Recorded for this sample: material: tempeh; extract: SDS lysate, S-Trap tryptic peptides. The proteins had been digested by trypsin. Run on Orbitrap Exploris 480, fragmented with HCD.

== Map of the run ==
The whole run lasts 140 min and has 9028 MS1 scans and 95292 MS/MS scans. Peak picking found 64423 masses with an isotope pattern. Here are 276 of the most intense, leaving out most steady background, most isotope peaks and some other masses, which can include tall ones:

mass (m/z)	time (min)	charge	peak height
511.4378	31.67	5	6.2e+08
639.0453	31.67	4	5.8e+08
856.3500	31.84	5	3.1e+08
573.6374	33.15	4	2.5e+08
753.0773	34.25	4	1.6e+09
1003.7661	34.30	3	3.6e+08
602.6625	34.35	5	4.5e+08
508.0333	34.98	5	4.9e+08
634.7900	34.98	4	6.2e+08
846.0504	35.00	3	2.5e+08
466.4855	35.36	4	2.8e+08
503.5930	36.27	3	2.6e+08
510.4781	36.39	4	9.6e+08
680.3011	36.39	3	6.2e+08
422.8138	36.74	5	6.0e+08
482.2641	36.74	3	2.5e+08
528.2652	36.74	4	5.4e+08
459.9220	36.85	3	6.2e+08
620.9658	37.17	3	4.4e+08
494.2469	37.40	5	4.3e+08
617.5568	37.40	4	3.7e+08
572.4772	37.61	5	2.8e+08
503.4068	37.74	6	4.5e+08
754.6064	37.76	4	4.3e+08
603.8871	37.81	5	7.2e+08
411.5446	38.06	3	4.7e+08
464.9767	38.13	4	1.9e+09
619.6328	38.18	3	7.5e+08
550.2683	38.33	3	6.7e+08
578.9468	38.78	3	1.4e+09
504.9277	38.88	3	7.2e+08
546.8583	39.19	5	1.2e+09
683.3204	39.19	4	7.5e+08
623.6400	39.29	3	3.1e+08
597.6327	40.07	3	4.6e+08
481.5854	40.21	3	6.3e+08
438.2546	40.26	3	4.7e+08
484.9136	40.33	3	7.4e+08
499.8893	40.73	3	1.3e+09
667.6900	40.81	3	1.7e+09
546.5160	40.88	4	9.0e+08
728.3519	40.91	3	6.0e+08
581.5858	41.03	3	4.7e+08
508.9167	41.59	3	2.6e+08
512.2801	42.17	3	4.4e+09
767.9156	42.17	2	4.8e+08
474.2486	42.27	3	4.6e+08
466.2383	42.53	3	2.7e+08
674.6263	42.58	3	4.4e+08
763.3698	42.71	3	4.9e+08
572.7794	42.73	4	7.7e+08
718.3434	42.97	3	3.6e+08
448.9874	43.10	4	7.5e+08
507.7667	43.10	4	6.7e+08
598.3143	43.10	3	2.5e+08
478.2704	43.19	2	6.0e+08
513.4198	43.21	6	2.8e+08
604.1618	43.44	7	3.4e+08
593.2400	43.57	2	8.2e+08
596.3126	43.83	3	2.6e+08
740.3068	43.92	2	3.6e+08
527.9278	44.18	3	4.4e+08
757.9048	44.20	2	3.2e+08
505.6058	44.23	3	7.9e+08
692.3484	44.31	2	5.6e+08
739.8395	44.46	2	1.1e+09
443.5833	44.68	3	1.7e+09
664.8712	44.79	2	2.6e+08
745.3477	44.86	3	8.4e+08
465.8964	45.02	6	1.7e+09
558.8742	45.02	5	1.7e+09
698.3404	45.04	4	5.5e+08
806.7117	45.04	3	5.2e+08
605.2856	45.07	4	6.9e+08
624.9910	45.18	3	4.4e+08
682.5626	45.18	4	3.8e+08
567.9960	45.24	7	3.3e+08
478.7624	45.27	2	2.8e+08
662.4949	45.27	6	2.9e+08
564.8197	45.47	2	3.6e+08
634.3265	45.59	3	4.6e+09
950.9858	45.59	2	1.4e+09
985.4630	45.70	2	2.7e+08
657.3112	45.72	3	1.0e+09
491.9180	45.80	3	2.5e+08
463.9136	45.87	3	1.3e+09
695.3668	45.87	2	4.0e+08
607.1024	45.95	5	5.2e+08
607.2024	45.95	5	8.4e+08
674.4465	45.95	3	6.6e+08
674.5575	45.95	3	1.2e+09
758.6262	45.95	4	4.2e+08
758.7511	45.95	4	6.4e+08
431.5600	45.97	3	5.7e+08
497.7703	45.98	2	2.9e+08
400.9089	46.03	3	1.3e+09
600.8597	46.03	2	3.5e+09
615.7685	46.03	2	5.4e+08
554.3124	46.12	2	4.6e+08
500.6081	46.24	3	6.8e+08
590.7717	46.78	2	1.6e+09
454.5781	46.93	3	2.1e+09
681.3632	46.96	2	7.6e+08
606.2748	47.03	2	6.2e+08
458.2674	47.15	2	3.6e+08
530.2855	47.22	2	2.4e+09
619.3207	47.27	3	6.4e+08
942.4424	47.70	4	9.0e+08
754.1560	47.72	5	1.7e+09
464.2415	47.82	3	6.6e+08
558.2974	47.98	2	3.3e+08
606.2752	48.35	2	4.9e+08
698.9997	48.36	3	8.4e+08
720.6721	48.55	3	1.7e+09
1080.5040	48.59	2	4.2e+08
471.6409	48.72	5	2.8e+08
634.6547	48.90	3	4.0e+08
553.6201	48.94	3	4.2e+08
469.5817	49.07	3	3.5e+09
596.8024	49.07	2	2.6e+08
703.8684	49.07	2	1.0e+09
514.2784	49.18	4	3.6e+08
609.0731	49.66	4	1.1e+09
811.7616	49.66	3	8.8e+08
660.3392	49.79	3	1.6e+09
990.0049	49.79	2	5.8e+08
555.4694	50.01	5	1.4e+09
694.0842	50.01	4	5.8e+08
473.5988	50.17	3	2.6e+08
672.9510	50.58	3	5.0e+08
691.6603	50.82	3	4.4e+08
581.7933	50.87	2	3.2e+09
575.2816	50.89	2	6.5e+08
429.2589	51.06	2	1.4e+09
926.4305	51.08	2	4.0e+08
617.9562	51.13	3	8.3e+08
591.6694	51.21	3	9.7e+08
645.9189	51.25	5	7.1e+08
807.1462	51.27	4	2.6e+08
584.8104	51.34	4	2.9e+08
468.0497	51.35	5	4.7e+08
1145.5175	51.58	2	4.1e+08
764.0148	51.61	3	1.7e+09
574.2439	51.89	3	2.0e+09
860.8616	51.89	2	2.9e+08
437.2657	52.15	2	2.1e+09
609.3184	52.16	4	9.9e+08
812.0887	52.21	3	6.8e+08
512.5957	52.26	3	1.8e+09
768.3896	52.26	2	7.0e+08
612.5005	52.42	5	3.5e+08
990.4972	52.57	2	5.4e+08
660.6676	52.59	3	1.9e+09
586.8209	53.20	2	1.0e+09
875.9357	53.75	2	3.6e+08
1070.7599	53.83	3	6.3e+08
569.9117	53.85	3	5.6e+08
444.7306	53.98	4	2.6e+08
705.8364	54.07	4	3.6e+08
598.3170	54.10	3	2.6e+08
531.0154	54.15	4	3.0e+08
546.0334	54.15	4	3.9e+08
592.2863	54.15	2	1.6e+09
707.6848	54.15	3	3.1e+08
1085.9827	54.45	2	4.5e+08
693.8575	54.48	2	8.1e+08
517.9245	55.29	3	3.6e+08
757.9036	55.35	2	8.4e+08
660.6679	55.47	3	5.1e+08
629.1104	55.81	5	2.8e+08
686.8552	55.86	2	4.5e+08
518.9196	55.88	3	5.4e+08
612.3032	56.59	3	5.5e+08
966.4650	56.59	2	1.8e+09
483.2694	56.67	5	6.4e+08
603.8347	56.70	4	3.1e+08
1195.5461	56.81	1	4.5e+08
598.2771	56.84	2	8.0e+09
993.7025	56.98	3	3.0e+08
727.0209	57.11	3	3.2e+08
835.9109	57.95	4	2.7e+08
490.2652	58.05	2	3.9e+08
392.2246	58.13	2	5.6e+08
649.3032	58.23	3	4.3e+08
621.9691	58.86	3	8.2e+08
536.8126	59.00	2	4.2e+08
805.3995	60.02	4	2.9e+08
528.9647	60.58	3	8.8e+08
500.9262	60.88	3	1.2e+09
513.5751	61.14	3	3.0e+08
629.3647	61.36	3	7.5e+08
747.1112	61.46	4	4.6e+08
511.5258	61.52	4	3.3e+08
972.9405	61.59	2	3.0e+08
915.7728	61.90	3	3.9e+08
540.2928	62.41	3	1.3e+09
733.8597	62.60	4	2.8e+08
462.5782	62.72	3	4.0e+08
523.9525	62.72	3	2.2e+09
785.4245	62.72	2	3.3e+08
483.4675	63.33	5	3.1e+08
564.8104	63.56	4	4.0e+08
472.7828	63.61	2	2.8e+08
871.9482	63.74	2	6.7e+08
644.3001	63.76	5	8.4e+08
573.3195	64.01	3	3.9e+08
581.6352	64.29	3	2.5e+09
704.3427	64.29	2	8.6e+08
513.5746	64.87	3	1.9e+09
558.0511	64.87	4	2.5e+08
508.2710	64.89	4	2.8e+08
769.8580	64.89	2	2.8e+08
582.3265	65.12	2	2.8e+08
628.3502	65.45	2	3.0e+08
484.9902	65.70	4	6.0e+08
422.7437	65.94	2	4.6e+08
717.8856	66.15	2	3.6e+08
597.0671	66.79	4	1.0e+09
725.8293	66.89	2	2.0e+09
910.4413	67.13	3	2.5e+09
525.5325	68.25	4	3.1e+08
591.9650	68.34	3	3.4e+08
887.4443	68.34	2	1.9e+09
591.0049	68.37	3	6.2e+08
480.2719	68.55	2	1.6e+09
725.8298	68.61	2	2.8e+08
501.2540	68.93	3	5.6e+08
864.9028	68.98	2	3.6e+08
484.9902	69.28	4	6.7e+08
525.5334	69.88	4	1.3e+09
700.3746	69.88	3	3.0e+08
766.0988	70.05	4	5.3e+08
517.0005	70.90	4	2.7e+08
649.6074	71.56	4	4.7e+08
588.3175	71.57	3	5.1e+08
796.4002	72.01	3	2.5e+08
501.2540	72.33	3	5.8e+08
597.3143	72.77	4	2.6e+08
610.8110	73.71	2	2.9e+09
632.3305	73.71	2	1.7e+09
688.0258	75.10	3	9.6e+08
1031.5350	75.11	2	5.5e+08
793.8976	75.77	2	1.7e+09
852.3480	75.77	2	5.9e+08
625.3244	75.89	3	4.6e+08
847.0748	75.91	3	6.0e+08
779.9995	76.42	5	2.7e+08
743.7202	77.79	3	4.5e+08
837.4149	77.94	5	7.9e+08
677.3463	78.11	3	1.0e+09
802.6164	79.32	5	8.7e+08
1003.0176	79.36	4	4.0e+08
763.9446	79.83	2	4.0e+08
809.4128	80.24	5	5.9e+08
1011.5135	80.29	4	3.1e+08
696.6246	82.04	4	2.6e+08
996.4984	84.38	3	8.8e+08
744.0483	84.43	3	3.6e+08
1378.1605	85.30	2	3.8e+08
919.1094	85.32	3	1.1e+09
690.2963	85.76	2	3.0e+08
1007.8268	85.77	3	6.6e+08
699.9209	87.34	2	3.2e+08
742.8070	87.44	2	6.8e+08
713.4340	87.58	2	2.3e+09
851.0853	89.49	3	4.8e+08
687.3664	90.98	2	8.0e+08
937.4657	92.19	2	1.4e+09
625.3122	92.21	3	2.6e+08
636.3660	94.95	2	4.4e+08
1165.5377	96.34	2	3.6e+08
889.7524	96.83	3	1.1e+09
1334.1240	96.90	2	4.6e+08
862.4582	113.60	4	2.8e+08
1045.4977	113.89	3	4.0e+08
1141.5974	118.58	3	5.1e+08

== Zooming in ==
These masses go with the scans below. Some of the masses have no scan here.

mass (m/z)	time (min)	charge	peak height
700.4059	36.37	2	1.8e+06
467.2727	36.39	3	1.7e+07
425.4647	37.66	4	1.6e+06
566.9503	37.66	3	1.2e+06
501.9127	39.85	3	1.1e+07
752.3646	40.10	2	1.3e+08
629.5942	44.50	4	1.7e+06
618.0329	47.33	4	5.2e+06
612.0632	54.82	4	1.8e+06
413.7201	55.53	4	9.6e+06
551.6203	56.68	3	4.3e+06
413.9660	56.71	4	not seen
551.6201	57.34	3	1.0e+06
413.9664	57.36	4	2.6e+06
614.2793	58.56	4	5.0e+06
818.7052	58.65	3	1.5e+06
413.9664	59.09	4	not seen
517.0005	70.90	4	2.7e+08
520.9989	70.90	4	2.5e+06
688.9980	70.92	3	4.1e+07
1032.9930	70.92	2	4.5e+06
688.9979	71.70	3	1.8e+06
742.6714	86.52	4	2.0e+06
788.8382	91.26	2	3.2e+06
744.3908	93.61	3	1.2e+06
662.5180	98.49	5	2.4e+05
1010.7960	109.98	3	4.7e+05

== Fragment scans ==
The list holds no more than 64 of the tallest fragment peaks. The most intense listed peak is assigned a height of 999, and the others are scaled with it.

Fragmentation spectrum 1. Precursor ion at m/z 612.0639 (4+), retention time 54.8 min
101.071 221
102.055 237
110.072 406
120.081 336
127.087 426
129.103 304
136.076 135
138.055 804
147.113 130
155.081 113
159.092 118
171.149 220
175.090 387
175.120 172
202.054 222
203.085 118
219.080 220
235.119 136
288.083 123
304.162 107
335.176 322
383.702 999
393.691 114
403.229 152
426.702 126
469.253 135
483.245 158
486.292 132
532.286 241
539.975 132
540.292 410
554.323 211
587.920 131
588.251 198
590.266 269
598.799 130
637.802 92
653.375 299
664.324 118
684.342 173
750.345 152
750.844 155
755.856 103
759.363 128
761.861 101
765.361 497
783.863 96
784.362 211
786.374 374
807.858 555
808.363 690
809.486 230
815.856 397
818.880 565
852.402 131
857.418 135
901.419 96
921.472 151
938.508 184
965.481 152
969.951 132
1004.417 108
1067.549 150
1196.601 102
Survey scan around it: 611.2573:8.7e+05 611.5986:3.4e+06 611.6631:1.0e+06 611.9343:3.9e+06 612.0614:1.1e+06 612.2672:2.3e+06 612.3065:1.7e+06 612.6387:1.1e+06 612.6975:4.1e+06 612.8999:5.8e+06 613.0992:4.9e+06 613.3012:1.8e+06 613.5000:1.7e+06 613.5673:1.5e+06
Rank 1: HRVESEGGLIQTWNSQHPELK (prob. 60%)
Interpreted peaks:
101.071,Q immonium
102.055,E immonium
110.072,H immonium
129.103,y1-H2O
147.113,y1
159.092,W immonium
426.702,b8++
483.245,b9++
486.292,y4
684.342,y11++
852.402,b8
965.481,b9

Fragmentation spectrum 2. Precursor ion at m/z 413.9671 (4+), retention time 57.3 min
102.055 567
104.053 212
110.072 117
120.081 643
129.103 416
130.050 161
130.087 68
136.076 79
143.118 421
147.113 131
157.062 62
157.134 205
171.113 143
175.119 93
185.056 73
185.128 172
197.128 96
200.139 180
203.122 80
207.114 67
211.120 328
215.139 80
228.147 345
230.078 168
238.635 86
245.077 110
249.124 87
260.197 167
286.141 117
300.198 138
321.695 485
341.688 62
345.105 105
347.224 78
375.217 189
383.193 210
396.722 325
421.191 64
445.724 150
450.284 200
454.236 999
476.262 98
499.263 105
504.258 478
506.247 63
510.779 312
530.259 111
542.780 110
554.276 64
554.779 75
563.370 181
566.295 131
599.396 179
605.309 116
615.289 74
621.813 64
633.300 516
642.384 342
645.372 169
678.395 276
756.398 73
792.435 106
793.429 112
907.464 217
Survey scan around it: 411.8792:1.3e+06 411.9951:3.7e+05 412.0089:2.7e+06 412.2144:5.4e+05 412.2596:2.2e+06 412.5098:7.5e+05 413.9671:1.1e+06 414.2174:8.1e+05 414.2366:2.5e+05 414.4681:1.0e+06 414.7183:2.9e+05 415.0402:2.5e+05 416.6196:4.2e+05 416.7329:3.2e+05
Rank 1: ARFEELN[Deamidated]NDLFRK (prob. 95%)
Interpreted peaks:
102.055,E immonium
120.081,F immonium
129.103,y1-H2O
130.087,y1-NH3
147.113,y1
211.120,b2-NH3
228.147,b2
230.078,internal N[Deamidated]N
345.105,internal N[Deamidated]ND
347.224,a3
375.217,b3
396.722,y6++
445.724,y7-NH3++
450.284,y3
454.236,y7++
476.262,a4
504.258,b4
510.779,y8++
563.370,y4
566.295,y9-H2O++
605.309,a5
615.289,b5-H2O
633.300,b5
678.395,y5
792.435,y6
907.464,y7

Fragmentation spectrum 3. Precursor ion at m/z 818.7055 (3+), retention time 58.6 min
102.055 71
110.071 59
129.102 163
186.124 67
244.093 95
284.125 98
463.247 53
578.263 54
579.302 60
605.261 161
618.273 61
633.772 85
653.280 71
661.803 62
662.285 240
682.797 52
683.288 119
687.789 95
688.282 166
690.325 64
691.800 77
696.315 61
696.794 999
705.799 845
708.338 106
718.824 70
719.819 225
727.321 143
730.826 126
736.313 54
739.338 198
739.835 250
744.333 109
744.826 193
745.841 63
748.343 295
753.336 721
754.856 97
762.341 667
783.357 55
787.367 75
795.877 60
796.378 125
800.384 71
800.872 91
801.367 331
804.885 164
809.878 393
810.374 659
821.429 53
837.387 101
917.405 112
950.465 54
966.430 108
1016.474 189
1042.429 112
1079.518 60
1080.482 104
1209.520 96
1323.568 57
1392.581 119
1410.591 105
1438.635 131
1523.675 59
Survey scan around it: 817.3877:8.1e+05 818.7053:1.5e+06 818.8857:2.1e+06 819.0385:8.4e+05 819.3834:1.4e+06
Rank 1: TSDAKDPMAVPADLGYDEN[Deamidated]C[Carbamidomethyl]KR (prob. 75%)
Interpreted peaks:
102.055,E immonium
463.247,y3
578.263,y4
618.273,b6
662.285,y11-H2O++
719.819,y12++
795.877,y14-H2O++
804.885,y14++
917.405,b9
1016.474,b10
1042.429,y8
1323.568,y11-H2O
1438.635,y12

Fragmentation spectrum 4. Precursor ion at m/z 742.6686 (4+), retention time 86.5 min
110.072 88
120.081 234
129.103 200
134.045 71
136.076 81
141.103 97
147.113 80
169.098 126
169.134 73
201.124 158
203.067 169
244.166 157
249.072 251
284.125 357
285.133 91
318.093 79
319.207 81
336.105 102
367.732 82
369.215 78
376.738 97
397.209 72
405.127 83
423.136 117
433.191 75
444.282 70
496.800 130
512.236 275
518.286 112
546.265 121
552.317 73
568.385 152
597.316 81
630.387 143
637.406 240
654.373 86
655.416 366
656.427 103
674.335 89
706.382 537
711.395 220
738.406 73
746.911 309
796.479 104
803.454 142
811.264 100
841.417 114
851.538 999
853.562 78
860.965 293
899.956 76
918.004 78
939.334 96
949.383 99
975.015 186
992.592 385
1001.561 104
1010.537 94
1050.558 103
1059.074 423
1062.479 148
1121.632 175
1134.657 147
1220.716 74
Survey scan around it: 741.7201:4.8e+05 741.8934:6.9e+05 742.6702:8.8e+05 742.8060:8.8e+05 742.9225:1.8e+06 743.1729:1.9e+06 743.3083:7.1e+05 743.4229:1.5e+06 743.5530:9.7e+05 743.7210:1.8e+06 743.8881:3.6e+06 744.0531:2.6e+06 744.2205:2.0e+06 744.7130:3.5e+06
Rank 1: KLQVVSPVPADIDIANSVEPVHISQIAK (prob. 99%)
Interpreted peaks:
110.072,H immonium
129.103,y1-H2O
141.103,internal PA-CO
147.113,y1
169.098,internal PA
201.124,y2-NH3
284.125,internal PAD
319.207,b6-H2O++
367.732,b7-H2O++
376.738,b7++
397.209,internal PADI
496.800,y9++
512.236,internal PADID
552.317,y10-H2O++
568.385,b5
637.406,b6-H2O
654.373,y12++
655.416,b6
706.382,y20+++
711.395,y13++
746.911,y14++
803.454,y15++
851.538,b8
860.965,y16++
975.015,y18++
992.592,y9
1010.537,y19++
1050.558,y20-NH3++
1059.074,y20++
1121.632,y10
1134.657,b11
1220.716,y11
Likely also present: FGPMIQC[Carbamidomethyl]DLSSDD/2 at m/z 742.81, with y1 134.045, y2 249.072, y3 336.105, y4 423.136, b4 433.191, b6 674.335, y8 939.334, b9 1062.479

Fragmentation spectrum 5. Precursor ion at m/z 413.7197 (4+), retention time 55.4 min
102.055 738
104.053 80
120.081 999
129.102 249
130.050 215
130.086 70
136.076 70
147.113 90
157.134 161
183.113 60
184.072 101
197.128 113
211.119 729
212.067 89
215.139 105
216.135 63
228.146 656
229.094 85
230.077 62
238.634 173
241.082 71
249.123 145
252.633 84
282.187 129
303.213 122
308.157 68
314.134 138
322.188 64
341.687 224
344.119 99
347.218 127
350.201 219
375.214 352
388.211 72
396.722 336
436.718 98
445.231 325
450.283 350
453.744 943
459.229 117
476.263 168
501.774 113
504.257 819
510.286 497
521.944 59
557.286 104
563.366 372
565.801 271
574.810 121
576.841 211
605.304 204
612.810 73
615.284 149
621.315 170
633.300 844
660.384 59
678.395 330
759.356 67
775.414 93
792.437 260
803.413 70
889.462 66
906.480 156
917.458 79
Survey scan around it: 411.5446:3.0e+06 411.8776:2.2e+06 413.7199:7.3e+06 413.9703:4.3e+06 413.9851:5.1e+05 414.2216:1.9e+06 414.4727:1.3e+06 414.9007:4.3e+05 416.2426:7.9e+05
Compared with scan 2, this peptide measures about 0.99 Da lighter. The peaks in common include that scan's b4, b5, y1, y3, y4, y5, y6 and y6++. Shifted by that mass, divided by the ion's charge: scan 2's y7 to 906.480, y7++ to 453.744, y8++ to 510.286.
Rank 1: ARFEELNNDLFRK (prob. 99%)
Interpreted peaks:
102.055,E immonium
120.081,F immonium
129.102,y1-H2O
130.086,y1-NH3
147.113,y1
211.119,b2-NH3
228.146,b2
229.094,internal NN
230.077,internal ND
252.633,b4++
282.187,y4++
303.213,y2
344.119,internal NND
347.218,a3
375.214,b3
388.211,y6-NH3++
396.722,y6++
445.231,y7-NH3++
450.283,y3
453.744,y7++
476.263,a4
501.774,y8-NH3++
504.257,b4
510.286,y8++
563.366,y4
565.801,y9-H2O++
574.810,y9++
605.304,a5
615.284,b5-H2O
633.300,b5
660.384,y5-H2O
678.395,y5
775.414,y6-NH3
792.437,y6
889.462,y7-NH3
906.480,y7

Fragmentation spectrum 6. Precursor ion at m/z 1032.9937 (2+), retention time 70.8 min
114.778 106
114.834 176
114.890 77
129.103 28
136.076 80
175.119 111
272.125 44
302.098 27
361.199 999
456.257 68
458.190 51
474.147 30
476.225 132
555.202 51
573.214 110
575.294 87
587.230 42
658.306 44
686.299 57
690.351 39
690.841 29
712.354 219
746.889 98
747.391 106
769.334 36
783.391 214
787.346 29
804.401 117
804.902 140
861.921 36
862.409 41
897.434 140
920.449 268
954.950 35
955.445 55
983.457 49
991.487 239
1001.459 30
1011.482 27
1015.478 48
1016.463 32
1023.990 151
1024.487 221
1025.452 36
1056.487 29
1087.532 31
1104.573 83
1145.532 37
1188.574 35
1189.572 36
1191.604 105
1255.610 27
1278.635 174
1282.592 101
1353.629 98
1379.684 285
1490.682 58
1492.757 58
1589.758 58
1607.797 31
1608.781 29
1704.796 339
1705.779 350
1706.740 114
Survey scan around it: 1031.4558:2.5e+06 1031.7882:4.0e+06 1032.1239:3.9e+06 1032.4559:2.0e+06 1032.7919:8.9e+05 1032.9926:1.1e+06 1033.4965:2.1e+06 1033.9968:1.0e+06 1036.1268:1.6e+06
Rank 1: VGDADDITSSLAHAHVDWR (prob. 99%)
Interpreted peaks:
129.103,a2
175.119,y1
272.125,b3
302.098,internal DAD
361.199,y2
458.190,b5
476.225,y3
555.202,b6-H2O
573.214,b6
575.294,y4
658.306,a7
686.299,b7
690.351,y12++
712.354,y5
746.889,y13++
747.391,y13++ 13C
769.334,b8-H2O
783.391,y6
787.346,b8
804.401,y14++
804.902,y14++ 13C
861.921,y15++
897.434,y16++
920.449,y7
954.950,y17++
955.445,y17++ 13C
983.457,y18++
991.487,y8
1023.990,precursor-H2O++
1024.487,precursor-NH3++
1056.487,b11-H2O
1104.573,y9
1145.532,b12
1191.604,y10
1278.635,y11
1282.592,b13
1353.629,b14
1379.684,y12
1490.682,b15
1492.757,y13
1589.758,b16
1607.797,y14
1704.796,b17

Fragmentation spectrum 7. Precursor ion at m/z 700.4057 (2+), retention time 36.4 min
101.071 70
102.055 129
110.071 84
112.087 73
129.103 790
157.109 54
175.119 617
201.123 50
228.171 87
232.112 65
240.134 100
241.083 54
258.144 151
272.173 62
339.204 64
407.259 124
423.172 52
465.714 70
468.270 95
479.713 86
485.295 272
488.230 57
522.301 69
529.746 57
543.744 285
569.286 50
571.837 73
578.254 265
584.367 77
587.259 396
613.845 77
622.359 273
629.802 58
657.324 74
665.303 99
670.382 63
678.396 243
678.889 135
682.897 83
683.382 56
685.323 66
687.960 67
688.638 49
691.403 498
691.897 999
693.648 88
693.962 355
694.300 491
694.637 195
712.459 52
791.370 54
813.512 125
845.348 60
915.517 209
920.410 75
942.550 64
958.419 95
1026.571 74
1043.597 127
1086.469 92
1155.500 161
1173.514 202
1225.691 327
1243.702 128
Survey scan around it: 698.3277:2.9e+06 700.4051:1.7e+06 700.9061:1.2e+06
Rank 1: GVTVTETKVPGRR (prob. 99%)
Interpreted peaks:
102.055,E immonium
112.087,R-NH3 immonium
129.103,a2
157.109,y1-H2O
175.119,y1
201.123,internal VT
228.171,internal KV
240.134,b3-H2O
258.144,b3
339.204,b4-H2O
407.259,y7++
468.270,y4-NH3
485.295,y4
522.301,y9++
571.837,y10++
584.367,y5
613.845,y11-NH3++
622.359,y11++
691.403,precursor-H2O++
691.897,precursor-NH3++
712.459,y6
813.512,y7
915.517,b9
942.550,y8
1026.571,y9-NH3
1043.597,y9
1225.691,b12

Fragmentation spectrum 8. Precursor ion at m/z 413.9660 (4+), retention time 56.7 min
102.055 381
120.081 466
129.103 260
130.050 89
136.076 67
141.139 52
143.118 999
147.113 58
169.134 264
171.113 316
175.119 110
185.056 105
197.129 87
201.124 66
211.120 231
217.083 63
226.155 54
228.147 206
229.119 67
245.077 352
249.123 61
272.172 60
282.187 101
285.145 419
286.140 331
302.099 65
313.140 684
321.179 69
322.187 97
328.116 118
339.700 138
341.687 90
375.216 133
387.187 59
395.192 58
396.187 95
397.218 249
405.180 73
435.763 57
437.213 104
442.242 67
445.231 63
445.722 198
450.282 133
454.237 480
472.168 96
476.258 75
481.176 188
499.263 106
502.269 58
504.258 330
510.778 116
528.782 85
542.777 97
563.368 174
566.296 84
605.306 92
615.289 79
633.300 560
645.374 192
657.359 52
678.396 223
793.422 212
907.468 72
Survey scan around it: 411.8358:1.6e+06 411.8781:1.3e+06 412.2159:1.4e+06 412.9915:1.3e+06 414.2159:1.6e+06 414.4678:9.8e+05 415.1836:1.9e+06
The same precursor as scan 2. A modification may sit on another residue here, which would move the fragments between the two sites. The peaks in common include that scan's b5, y1, y3, y4, y5, y7, y7++ and y8++.
Rank 1: ARFEELNN[Deamidated]DLFRK (prob. 99%)
Interpreted peaks:
102.055,E immonium
120.081,F immonium
129.103,y1-H2O
147.113,y1
211.120,b2-NH3
228.147,b2
282.187,y4++
339.700,y5++
375.216,b3
397.218,y6++
445.231,y7-H2O++
445.722,y7-NH3++
450.282,y3
454.237,y7++
502.269,y8-NH3++
504.258,b4
510.778,y8++
563.368,y4
566.296,y9-H2O++
605.306,a5
615.289,b5-H2O
633.300,b5
678.396,y5
793.422,y6
907.468,y7

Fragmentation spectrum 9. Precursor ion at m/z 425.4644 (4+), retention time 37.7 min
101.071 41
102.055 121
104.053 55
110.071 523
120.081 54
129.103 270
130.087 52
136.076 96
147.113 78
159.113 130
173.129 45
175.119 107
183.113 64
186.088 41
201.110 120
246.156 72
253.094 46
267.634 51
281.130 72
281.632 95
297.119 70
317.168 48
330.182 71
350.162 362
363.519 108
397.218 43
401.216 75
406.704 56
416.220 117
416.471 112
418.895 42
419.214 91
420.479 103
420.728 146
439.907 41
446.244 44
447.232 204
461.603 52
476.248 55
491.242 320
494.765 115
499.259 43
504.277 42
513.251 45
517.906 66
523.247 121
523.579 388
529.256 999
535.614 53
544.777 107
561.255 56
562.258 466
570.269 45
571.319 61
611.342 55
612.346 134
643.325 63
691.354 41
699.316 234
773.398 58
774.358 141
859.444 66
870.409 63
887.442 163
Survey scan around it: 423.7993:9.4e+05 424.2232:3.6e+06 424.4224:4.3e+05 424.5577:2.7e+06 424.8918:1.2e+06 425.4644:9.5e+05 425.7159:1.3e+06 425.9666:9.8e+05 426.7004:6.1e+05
Rank 1: INTDRGVMIHDGQSR (prob. 99%)
Interpreted peaks:
101.071,Q immonium
104.053,M immonium
110.071,H immonium
175.119,y1
186.088,internal GQ
253.094,internal HD
281.632,y5++
350.162,y6++
406.704,y7++
419.214,y11+++
447.232,y4
491.242,y13+++
513.251,y9-NH3++
529.256,y14+++
562.258,y5
699.316,y6
859.444,a8
870.409,b8-NH3
887.442,b8

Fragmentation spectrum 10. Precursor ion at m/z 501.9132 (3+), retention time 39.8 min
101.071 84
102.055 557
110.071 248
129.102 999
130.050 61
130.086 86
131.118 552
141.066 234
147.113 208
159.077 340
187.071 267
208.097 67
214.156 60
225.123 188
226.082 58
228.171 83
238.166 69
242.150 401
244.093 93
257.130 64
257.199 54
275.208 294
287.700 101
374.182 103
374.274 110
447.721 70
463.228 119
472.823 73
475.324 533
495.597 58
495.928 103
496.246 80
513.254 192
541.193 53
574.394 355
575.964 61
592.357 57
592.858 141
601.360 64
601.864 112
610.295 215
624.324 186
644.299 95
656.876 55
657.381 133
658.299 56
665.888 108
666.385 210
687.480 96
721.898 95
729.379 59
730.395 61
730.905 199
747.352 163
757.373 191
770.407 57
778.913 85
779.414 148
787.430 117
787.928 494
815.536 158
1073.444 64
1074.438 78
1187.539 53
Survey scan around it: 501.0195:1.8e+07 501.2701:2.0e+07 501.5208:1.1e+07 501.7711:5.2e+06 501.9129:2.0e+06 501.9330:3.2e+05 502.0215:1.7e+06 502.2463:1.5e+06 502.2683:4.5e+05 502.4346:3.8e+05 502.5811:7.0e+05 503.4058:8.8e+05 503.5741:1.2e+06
Rank 1: RQNNPFHFSSNR (prob. 90%)
Interpreted peaks:
101.071,Q immonium
110.071,H immonium
257.130,b4++
374.182,y6++
447.721,b7++
463.228,y4
496.246,y8++
513.254,b4
610.295,b5
729.379,a6
747.352,y6
757.373,b6

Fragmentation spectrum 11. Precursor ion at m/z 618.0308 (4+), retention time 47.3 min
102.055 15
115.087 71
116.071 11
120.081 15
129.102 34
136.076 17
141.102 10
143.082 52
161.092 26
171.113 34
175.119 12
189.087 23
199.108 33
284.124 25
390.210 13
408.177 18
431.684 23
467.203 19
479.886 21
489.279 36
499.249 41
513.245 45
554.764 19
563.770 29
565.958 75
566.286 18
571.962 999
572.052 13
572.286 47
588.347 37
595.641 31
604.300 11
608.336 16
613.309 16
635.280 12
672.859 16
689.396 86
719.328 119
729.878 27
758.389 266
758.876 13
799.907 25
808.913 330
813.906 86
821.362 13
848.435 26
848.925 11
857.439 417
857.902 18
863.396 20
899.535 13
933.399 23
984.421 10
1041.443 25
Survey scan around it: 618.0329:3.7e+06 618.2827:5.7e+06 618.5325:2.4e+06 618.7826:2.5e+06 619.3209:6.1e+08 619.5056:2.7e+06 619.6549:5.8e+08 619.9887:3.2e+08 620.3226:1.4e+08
Rank 1: TSDAKDPM[Oxidation]AVPADLGYDENC[Carbamidomethyl]KR (prob. 90%)
Interpreted peaks:
102.055,E immonium
136.076,Y immonium
161.092,a2
175.119,y1
189.087,b2
431.684,b8++
467.203,b9++
479.886,y12+++
635.280,y10++
719.328,y12++
821.362,y6
933.399,b9
984.421,y7
1041.443,y8

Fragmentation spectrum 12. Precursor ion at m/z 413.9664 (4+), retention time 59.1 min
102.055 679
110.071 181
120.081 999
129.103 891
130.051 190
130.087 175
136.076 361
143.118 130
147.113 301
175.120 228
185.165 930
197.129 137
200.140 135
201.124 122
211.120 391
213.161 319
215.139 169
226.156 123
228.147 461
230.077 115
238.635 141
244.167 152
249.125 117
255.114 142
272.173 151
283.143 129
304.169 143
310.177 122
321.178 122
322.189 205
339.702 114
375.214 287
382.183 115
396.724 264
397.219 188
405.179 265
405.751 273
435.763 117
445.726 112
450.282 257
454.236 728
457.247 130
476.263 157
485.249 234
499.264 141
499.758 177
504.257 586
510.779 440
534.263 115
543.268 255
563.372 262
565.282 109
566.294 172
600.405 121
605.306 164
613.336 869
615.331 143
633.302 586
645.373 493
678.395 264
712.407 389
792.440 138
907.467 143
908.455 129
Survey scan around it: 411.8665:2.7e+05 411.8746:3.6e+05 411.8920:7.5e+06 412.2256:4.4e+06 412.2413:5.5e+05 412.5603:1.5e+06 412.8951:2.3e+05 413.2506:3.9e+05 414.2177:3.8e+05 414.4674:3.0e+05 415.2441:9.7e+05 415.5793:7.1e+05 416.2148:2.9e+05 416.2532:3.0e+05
The same precursor as scan 8, but 2 min later. A modification may sit on another residue here, which would move the fragments between the two sites. The peaks in common include scan 8's y1, y3, y4, y5, y5++, y7, y7++ and y8++.
Rank 1: ARFEELN[Deamidated]NDLFRK (prob. 95%)
Interpreted peaks:
102.055,E immonium
120.081,F immonium
129.103,y1-H2O
130.087,y1-NH3
147.113,y1
211.120,b2-NH3
228.147,b2
339.702,y5++
375.214,b3
396.724,y6++
445.726,y7-NH3++
450.282,y3
454.236,y7++
476.263,a4
504.257,b4
510.779,y8++
563.372,y4
566.294,y9-H2O++
605.306,a5
633.302,b5
678.395,y5
792.440,y6
907.467,y7

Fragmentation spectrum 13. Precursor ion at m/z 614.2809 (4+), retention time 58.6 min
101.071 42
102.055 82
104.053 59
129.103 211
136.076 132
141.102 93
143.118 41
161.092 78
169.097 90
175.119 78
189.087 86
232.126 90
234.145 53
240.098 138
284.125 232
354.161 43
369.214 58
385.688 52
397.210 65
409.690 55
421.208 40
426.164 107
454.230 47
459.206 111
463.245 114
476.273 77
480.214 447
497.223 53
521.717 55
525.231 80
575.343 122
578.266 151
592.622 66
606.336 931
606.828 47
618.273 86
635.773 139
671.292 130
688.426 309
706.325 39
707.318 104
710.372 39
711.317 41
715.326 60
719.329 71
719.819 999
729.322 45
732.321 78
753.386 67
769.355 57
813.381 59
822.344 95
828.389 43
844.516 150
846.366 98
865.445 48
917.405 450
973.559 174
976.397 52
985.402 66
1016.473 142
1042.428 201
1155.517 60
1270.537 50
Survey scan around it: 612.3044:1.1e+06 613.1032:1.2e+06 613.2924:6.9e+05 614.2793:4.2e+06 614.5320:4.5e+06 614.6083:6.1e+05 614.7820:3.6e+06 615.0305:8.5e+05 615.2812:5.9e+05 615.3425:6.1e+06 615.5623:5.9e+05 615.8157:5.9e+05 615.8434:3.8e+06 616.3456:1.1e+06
Rank 1: TSDAKDPMAVPADLGYDEN[Deamidated]C[Carbamidomethyl]KR (prob. 98%)
Interpreted peaks:
102.055,E immonium
104.053,M immonium
136.076,Y immonium
141.102,internal PA-CO
161.092,a2
169.097,internal PA
175.119,y1
189.087,b2
232.126,y3++
284.125,internal PAD
354.161,y5++
397.210,internal PADL
454.230,internal PADLG
459.206,b9++
463.245,y3
480.214,y12+++
521.717,y8++
618.273,b6
635.773,y10++
671.292,y11++
707.318,y5
715.326,b7
719.819,y12++
769.355,y13++
822.344,y6
846.366,b8
917.405,b9
985.402,y7
1016.473,b10
1042.428,y8
1155.517,y9
1270.537,y10

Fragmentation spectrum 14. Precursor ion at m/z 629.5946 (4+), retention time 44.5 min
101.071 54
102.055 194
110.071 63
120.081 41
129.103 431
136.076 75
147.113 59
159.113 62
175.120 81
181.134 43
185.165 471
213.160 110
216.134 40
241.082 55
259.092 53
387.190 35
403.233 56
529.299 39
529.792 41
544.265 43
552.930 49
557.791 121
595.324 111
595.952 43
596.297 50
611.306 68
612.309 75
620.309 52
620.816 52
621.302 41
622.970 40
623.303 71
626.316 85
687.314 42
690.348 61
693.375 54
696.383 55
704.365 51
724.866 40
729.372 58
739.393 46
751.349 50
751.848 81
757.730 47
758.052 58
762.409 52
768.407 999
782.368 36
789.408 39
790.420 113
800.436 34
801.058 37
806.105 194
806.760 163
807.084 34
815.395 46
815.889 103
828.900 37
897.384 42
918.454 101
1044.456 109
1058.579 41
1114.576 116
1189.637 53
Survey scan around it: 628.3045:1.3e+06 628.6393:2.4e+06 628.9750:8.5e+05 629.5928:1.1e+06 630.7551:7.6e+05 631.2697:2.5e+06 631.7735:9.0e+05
Rank 1: VISETLHKKEVHPVEVTEEGVR (prob. 90%)
Interpreted peaks:
102.055,E immonium
110.071,H immonium
175.120,y1
185.165,a2
213.160,b2
241.082,internal EE-H2O
259.092,internal EE
557.791,y10++
626.316,y11++
690.348,y6
696.383,y18+++
739.393,y19+++
762.409,b7-H2O
768.407,y20+++
789.408,y7
806.105,y21+++
918.454,y8
1114.576,y10

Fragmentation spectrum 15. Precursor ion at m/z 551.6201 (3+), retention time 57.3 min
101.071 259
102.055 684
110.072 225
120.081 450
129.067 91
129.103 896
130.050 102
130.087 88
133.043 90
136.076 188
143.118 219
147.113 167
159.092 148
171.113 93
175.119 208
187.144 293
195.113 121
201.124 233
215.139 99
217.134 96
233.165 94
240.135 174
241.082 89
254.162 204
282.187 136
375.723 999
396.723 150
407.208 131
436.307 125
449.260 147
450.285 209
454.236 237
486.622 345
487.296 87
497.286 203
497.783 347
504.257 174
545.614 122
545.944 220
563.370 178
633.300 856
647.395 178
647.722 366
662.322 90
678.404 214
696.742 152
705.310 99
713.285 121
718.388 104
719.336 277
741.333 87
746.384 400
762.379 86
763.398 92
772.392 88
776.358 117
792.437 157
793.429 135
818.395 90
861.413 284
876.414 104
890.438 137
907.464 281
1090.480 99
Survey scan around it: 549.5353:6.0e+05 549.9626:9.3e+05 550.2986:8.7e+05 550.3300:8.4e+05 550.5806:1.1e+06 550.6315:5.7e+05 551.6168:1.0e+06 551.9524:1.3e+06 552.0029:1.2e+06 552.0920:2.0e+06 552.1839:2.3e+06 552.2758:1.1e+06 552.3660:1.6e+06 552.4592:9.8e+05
The same neutral mass as scan 2, at another charge and at about the same time. Recurring here: that scan's b5, y1, y3, y4, y6, y6++, y7 and y7++.
Rank 1: ARFEELN[Deamidated]NDLFRK (prob. 98%)
Interpreted peaks:
102.055,E immonium
120.081,F immonium
129.103,y1-H2O
130.087,y1-NH3
147.113,y1
217.134,y3-NH3++
282.187,y4++
396.723,y6++
450.285,y3
454.236,y7++
504.257,b4
545.614,precursor-H2O+++
545.944,precursor-NH3+++
563.370,y4
633.300,b5
718.388,a6
746.384,b6
792.437,y6
861.413,b7
890.438,y7-NH3
907.464,y7
1090.480,b9

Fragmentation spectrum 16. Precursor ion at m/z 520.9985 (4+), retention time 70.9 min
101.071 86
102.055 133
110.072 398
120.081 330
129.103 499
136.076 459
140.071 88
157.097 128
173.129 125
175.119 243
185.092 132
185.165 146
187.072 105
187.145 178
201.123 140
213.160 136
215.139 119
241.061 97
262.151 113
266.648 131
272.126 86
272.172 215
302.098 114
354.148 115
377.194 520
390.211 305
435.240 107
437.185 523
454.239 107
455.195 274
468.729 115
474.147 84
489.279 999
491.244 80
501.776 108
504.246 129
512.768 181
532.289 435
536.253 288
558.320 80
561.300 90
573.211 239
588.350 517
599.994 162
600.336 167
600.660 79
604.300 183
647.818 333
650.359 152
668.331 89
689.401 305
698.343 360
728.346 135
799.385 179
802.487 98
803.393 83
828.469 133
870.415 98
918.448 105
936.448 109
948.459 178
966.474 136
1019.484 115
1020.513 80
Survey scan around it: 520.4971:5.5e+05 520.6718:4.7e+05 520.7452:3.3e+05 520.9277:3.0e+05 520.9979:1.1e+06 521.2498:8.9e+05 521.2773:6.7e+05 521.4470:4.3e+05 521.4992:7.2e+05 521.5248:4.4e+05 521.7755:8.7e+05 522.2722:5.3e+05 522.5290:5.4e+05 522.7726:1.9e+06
Relative to scan 6, this peptide measures about 15.99 Da heavier. Recurring here: that scan's b3, b6 and y1. Shifted by that mass, divided by the ion's charge: that scan's y2 to 377.194, y5 to 728.346, y6 to 799.385, y7 to 936.448, y12++ to 698.343.
Rank 1: VGDADDITSSLAHAHVDW[Oxidation]R (prob. 75%)
Interpreted peaks:
110.072,H immonium
129.103,a2
157.097,b2
175.119,y1
272.126,b3
302.098,internal DAD
377.194,y2
468.729,y7++
504.246,y8++
573.211,b6
604.300,y10++
647.818,y11++
698.343,y12++
728.346,y5
799.385,y6
803.393,y14-H2O++
918.448,y7-H2O
936.448,y7

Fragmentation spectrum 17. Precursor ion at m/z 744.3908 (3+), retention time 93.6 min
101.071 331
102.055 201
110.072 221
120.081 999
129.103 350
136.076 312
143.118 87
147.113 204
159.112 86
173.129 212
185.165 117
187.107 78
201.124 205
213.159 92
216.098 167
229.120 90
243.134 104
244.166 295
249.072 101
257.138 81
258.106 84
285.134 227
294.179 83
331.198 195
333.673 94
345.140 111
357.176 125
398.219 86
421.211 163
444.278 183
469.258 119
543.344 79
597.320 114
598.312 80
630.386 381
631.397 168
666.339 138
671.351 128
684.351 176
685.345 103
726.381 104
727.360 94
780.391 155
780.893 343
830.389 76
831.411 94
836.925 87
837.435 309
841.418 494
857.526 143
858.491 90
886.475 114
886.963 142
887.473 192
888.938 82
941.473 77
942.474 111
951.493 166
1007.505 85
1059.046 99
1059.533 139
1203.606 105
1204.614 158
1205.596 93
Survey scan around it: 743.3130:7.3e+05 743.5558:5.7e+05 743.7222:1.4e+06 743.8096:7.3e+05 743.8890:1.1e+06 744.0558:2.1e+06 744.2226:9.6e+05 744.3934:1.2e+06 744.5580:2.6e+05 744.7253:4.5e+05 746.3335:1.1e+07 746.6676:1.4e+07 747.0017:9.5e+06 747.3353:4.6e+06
Rank 1: ISQEVLGDALGEEFKGYVFK with an M+2 precursor (prob. 45%); alternatively ISQEVIGDALGEEFKGYVFK with an M+2 precursor (prob. 45%)
Interpreted peaks, taking the likeliest candidate:
101.071,Q immonium
102.055,E immonium
120.081,F immonium
129.103,y1-H2O
136.076,Y immonium
147.113,y1
173.129,a2
201.124,b2
294.179,y2
345.140,internal SQE
357.176,internal QEV
780.391,y14++
780.893,y14++ 13C
836.925,y15++
837.435,b16++
886.475,y16++
942.474,y17-NH3++
1203.606,y10
1204.614,y10 13C

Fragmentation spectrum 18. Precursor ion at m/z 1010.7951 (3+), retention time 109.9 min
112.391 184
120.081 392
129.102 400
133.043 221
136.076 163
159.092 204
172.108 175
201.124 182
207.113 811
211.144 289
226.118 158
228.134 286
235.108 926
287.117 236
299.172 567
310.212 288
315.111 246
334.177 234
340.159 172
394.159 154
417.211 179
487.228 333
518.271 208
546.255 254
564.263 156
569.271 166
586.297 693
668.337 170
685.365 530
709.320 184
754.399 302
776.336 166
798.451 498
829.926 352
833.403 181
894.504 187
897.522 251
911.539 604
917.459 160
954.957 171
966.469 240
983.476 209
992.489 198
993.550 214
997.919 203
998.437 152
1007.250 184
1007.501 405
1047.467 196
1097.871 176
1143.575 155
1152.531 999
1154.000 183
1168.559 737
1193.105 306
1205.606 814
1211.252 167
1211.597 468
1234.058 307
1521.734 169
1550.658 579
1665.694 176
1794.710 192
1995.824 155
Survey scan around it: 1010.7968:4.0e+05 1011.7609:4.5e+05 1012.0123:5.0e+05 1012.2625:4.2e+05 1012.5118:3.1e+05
Rank 1: SFVTEYPIVSIEDPFDQDDWEHYAK (prob. 90%)
Interpreted peaks:
120.081,F immonium
129.102,y1-H2O
136.076,Y immonium
159.092,W immonium
201.124,y2-NH3
207.113,a2
235.108,b2
310.212,internal PIV
334.177,b3
394.159,internal TEY
417.211,b4-H2O
518.271,y4
546.255,b5-H2O
564.263,b5
709.320,b6-H2O
833.403,y6
997.919,y16++
1047.467,y17++
1152.531,y19++
1234.058,y20++
1550.658,y12
1665.694,y13
1794.710,y14

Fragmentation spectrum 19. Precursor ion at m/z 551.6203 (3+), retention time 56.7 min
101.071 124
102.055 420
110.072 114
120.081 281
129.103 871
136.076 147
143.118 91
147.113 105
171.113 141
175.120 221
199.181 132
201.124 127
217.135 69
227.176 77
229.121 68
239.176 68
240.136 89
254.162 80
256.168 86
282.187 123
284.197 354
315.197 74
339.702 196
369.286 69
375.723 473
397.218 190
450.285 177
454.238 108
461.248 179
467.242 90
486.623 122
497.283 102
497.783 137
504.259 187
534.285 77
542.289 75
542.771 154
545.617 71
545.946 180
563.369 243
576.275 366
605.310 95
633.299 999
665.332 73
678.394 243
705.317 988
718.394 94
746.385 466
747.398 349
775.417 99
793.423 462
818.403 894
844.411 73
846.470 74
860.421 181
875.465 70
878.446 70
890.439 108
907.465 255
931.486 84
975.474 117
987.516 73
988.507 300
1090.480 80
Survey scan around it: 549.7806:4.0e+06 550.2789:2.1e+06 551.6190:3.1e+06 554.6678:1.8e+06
The same neutral mass as scan 2, at another charge. A modification may sit on another residue here, which would move the fragments between the two sites. Recurring here: scan 2's b4, b5, y1, y3, y4, y5, y7 and y7++.
Rank 1: ARFEELNN[Deamidated]DLFRK (prob. 99%)
Interpreted peaks:
102.055,E immonium
120.081,F immonium
129.103,y1-H2O
147.113,y1
217.135,y3-NH3++
282.187,y4++
339.702,y5++
397.218,y6++
450.285,y3
454.238,y7++
504.259,b4
545.617,precursor-H2O+++
545.946,precursor-NH3+++
563.369,y4
605.310,a5
633.299,b5
678.394,y5
718.394,a6
746.385,b6
775.417,y6-H2O
793.423,y6
860.421,b7
890.439,y7-NH3
907.465,y7
1090.480,b9

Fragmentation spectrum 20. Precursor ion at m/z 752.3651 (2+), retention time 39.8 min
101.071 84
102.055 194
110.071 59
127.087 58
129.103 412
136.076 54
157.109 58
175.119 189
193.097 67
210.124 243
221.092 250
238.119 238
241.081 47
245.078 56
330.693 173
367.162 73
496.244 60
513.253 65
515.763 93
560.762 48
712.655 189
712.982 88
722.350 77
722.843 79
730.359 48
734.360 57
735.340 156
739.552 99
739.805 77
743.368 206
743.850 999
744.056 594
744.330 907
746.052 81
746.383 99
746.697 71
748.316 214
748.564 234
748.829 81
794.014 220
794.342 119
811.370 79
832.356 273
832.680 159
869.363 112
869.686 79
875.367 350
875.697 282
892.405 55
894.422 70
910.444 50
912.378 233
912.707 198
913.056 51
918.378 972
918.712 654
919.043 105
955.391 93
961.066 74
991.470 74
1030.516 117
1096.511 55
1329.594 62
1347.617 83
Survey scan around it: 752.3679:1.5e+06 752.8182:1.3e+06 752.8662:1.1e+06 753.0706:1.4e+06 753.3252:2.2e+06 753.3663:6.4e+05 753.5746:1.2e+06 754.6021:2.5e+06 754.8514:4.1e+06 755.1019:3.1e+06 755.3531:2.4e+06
Rank 1: RQNNPFHFSSNR (prob. 90%)
Interpreted peaks:
101.071,Q immonium
110.071,H immonium
157.109,y1-H2O
175.119,y1
496.244,y8++
513.253,b4
743.368,precursor-H2O++
743.850,precursor-NH3++
894.422,b7
991.470,y8
1329.594,b11
1347.617,y11
Likely also present: QRESYFVDAQPQQKEEGSK/3 at m/z 752.03, with b6 811.370, b7 910.444, y9 1030.516, b9 1096.511

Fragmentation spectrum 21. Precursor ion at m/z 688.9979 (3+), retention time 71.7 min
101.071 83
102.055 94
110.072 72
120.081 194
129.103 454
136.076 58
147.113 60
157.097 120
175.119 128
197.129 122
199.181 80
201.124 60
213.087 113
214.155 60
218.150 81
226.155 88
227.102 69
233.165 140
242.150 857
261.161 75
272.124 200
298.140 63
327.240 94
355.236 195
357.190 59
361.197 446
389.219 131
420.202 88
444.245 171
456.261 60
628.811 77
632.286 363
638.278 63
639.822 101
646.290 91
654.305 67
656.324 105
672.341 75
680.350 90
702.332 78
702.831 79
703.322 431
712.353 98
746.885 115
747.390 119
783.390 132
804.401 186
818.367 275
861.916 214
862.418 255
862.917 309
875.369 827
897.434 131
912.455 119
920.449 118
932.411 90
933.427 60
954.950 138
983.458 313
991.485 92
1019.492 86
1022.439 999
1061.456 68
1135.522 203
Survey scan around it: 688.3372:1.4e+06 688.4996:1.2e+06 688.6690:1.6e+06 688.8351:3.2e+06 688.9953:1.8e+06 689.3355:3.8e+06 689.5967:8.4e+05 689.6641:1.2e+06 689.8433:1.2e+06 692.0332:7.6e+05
Same neutral mass as scan 6, in a different charge state. Recurring here: that scan's y7, y8, y13++, y14++, y15++, y16++, y17++ and y18++.
Rank 1: VGDADDITSSLAHAHVDWR (prob. 99%)
Interpreted peaks:
110.072,H immonium
129.103,a2
157.097,b2
175.119,y1
272.124,b3
361.197,y2
639.822,y11++
712.353,y5
746.885,y13++
747.390,y13++ 13C
783.390,y6
804.401,y14++
861.916,y15++
862.418,y15++ 13C
862.917,y15++ 13C2
897.434,y16++
920.449,y7
954.950,y17++
983.458,y18++
991.485,y8
Likely also present: GAIIFGDAPNNMR/2 at m/z 688.34, with b3 242.150, b4 355.236, y3 420.202, y6 702.332

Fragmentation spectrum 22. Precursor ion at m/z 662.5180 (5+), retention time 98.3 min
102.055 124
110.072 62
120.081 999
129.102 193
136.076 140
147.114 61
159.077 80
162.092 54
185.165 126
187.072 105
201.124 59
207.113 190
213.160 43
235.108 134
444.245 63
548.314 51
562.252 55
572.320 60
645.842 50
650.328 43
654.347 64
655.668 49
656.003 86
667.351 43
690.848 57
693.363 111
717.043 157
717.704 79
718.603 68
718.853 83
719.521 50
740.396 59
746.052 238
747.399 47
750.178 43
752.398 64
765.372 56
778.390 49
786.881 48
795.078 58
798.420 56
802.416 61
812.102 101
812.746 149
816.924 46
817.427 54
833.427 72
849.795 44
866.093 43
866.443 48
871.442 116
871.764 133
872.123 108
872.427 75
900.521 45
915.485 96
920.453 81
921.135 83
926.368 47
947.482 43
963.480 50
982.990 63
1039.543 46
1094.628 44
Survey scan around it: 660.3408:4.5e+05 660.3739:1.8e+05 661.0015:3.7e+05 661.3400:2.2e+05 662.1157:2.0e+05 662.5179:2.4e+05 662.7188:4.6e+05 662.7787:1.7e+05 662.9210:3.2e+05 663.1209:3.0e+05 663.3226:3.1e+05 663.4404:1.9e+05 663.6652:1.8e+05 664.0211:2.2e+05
Rank 1: FSGEEFDNFSALAEKLRSDYDFGHTLNAK (prob. 90%)
Interpreted peaks:
102.055,E immonium
110.072,H immonium
120.081,F immonium
129.102,y1-H2O
136.076,Y immonium
147.114,y1
159.077,internal SA
187.072,internal GE
201.124,y2-NH3
207.113,a2
235.108,b2
444.245,y8++
655.668,y17+++
656.003,y17+++ 13C
693.363,y18+++
717.043,y19+++
740.396,y7
746.052,y20+++
795.078,y21+++
871.442,y23+++
920.453,y24+++
926.368,b8
947.482,y16++
963.480,y25+++
982.990,y17++
1039.543,y18++

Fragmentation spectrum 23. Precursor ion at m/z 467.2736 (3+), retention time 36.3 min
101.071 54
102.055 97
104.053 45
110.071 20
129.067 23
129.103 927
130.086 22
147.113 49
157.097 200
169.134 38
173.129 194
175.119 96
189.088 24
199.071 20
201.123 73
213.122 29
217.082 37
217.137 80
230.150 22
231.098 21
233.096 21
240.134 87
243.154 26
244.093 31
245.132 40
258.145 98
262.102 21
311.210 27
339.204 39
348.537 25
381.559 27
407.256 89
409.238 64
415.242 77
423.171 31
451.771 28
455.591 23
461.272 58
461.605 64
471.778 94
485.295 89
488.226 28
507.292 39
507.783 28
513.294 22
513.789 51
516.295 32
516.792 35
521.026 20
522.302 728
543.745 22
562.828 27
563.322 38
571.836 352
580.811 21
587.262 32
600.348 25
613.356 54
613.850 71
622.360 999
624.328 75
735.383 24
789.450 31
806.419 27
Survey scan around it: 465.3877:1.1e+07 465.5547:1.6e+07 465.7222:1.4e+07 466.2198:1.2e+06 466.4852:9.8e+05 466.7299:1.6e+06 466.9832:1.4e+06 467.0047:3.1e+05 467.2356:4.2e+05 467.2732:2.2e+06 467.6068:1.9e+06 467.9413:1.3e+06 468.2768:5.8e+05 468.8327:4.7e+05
Same neutral mass as scan 7, in a different charge state and at about the same time. Recurring here: scan 7's b3, y1, y4, y7++, y9++, y10++ and y11++.
Rank 1: GVTVTETKVPGRR (prob. 99%)
Interpreted peaks:
102.055,E immonium
129.103,a2
157.097,b2
173.129,internal VT-CO
175.119,y1
201.123,internal VT
230.150,a3
231.098,internal TE
240.134,b3-H2O
243.154,y4++
258.145,b3
339.204,b4-H2O
381.559,y10+++
407.256,y7++
415.242,y11+++
461.272,precursor-H2O+++
461.605,precursor-H2O+++ 13C
471.778,y8++
485.295,y4
513.294,y9-H2O++
513.789,y9-NH3++
522.302,y9++
562.828,y10-H2O++
563.322,y10-NH3++
571.836,y10++
613.850,y11-NH3++
622.360,y11++

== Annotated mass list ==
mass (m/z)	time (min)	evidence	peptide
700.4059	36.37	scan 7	GVTVTETKVPGRR
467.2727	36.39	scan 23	GVTVTETKVPGRR
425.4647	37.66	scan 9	INTDRGVMIHDGQSR
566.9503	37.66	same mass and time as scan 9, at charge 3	INTDRGVMIHDGQSR
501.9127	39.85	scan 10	RQNNPFHFSSNR
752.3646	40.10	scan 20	RQNNPFHFSSNR
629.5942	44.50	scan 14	VISETLHKKEVHPVEVTEEGVR
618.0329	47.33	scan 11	TSDAKDPM[Oxidation]AVPADLGYDENC[Carbamidomethyl]KR
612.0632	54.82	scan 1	HRVESEGGLIQTWNSQHPELK (uncertain)
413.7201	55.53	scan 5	ARFEELNNDLFRK
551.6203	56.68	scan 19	ARFEELNN[Deamidated]DLFRK
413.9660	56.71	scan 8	ARFEELNN[Deamidated]DLFRK
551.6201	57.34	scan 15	ARFEELN[Deamidated]NDLFRK
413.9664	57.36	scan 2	ARFEELN[Deamidated]NDLFRK
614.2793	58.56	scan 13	TSDAKDPMAVPADLGYDEN[Deamidated]C[Carbamidomethyl]KR
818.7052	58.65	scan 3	TSDAKDPMAVPADLGYDEN[Deamidated]C[Carbamidomethyl]KR (uncertain)
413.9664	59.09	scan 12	ARFEELN[Deamidated]NDLFRK
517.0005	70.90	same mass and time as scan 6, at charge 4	VGDADDITSSLAHAHVDWR
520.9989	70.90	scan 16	VGDADDITSSLAHAHVDW[Oxidation]R (uncertain)
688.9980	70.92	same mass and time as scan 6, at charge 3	VGDADDITSSLAHAHVDWR
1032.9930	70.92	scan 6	VGDADDITSSLAHAHVDWR
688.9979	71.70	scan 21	VGDADDITSSLAHAHVDWR
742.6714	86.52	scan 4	KLQVVSPVPADIDIANSVEPVHISQIAK
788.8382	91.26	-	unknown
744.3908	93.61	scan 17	ISQEVLGDALGEEFKGYVFK with an M+2 precursor (I or L uncertain)
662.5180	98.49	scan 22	FSGEEFDNFSALAEKLRSDYDFGHTLNAK
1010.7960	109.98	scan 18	SFVTEYPIVSIEDPFDQDDWEHYAK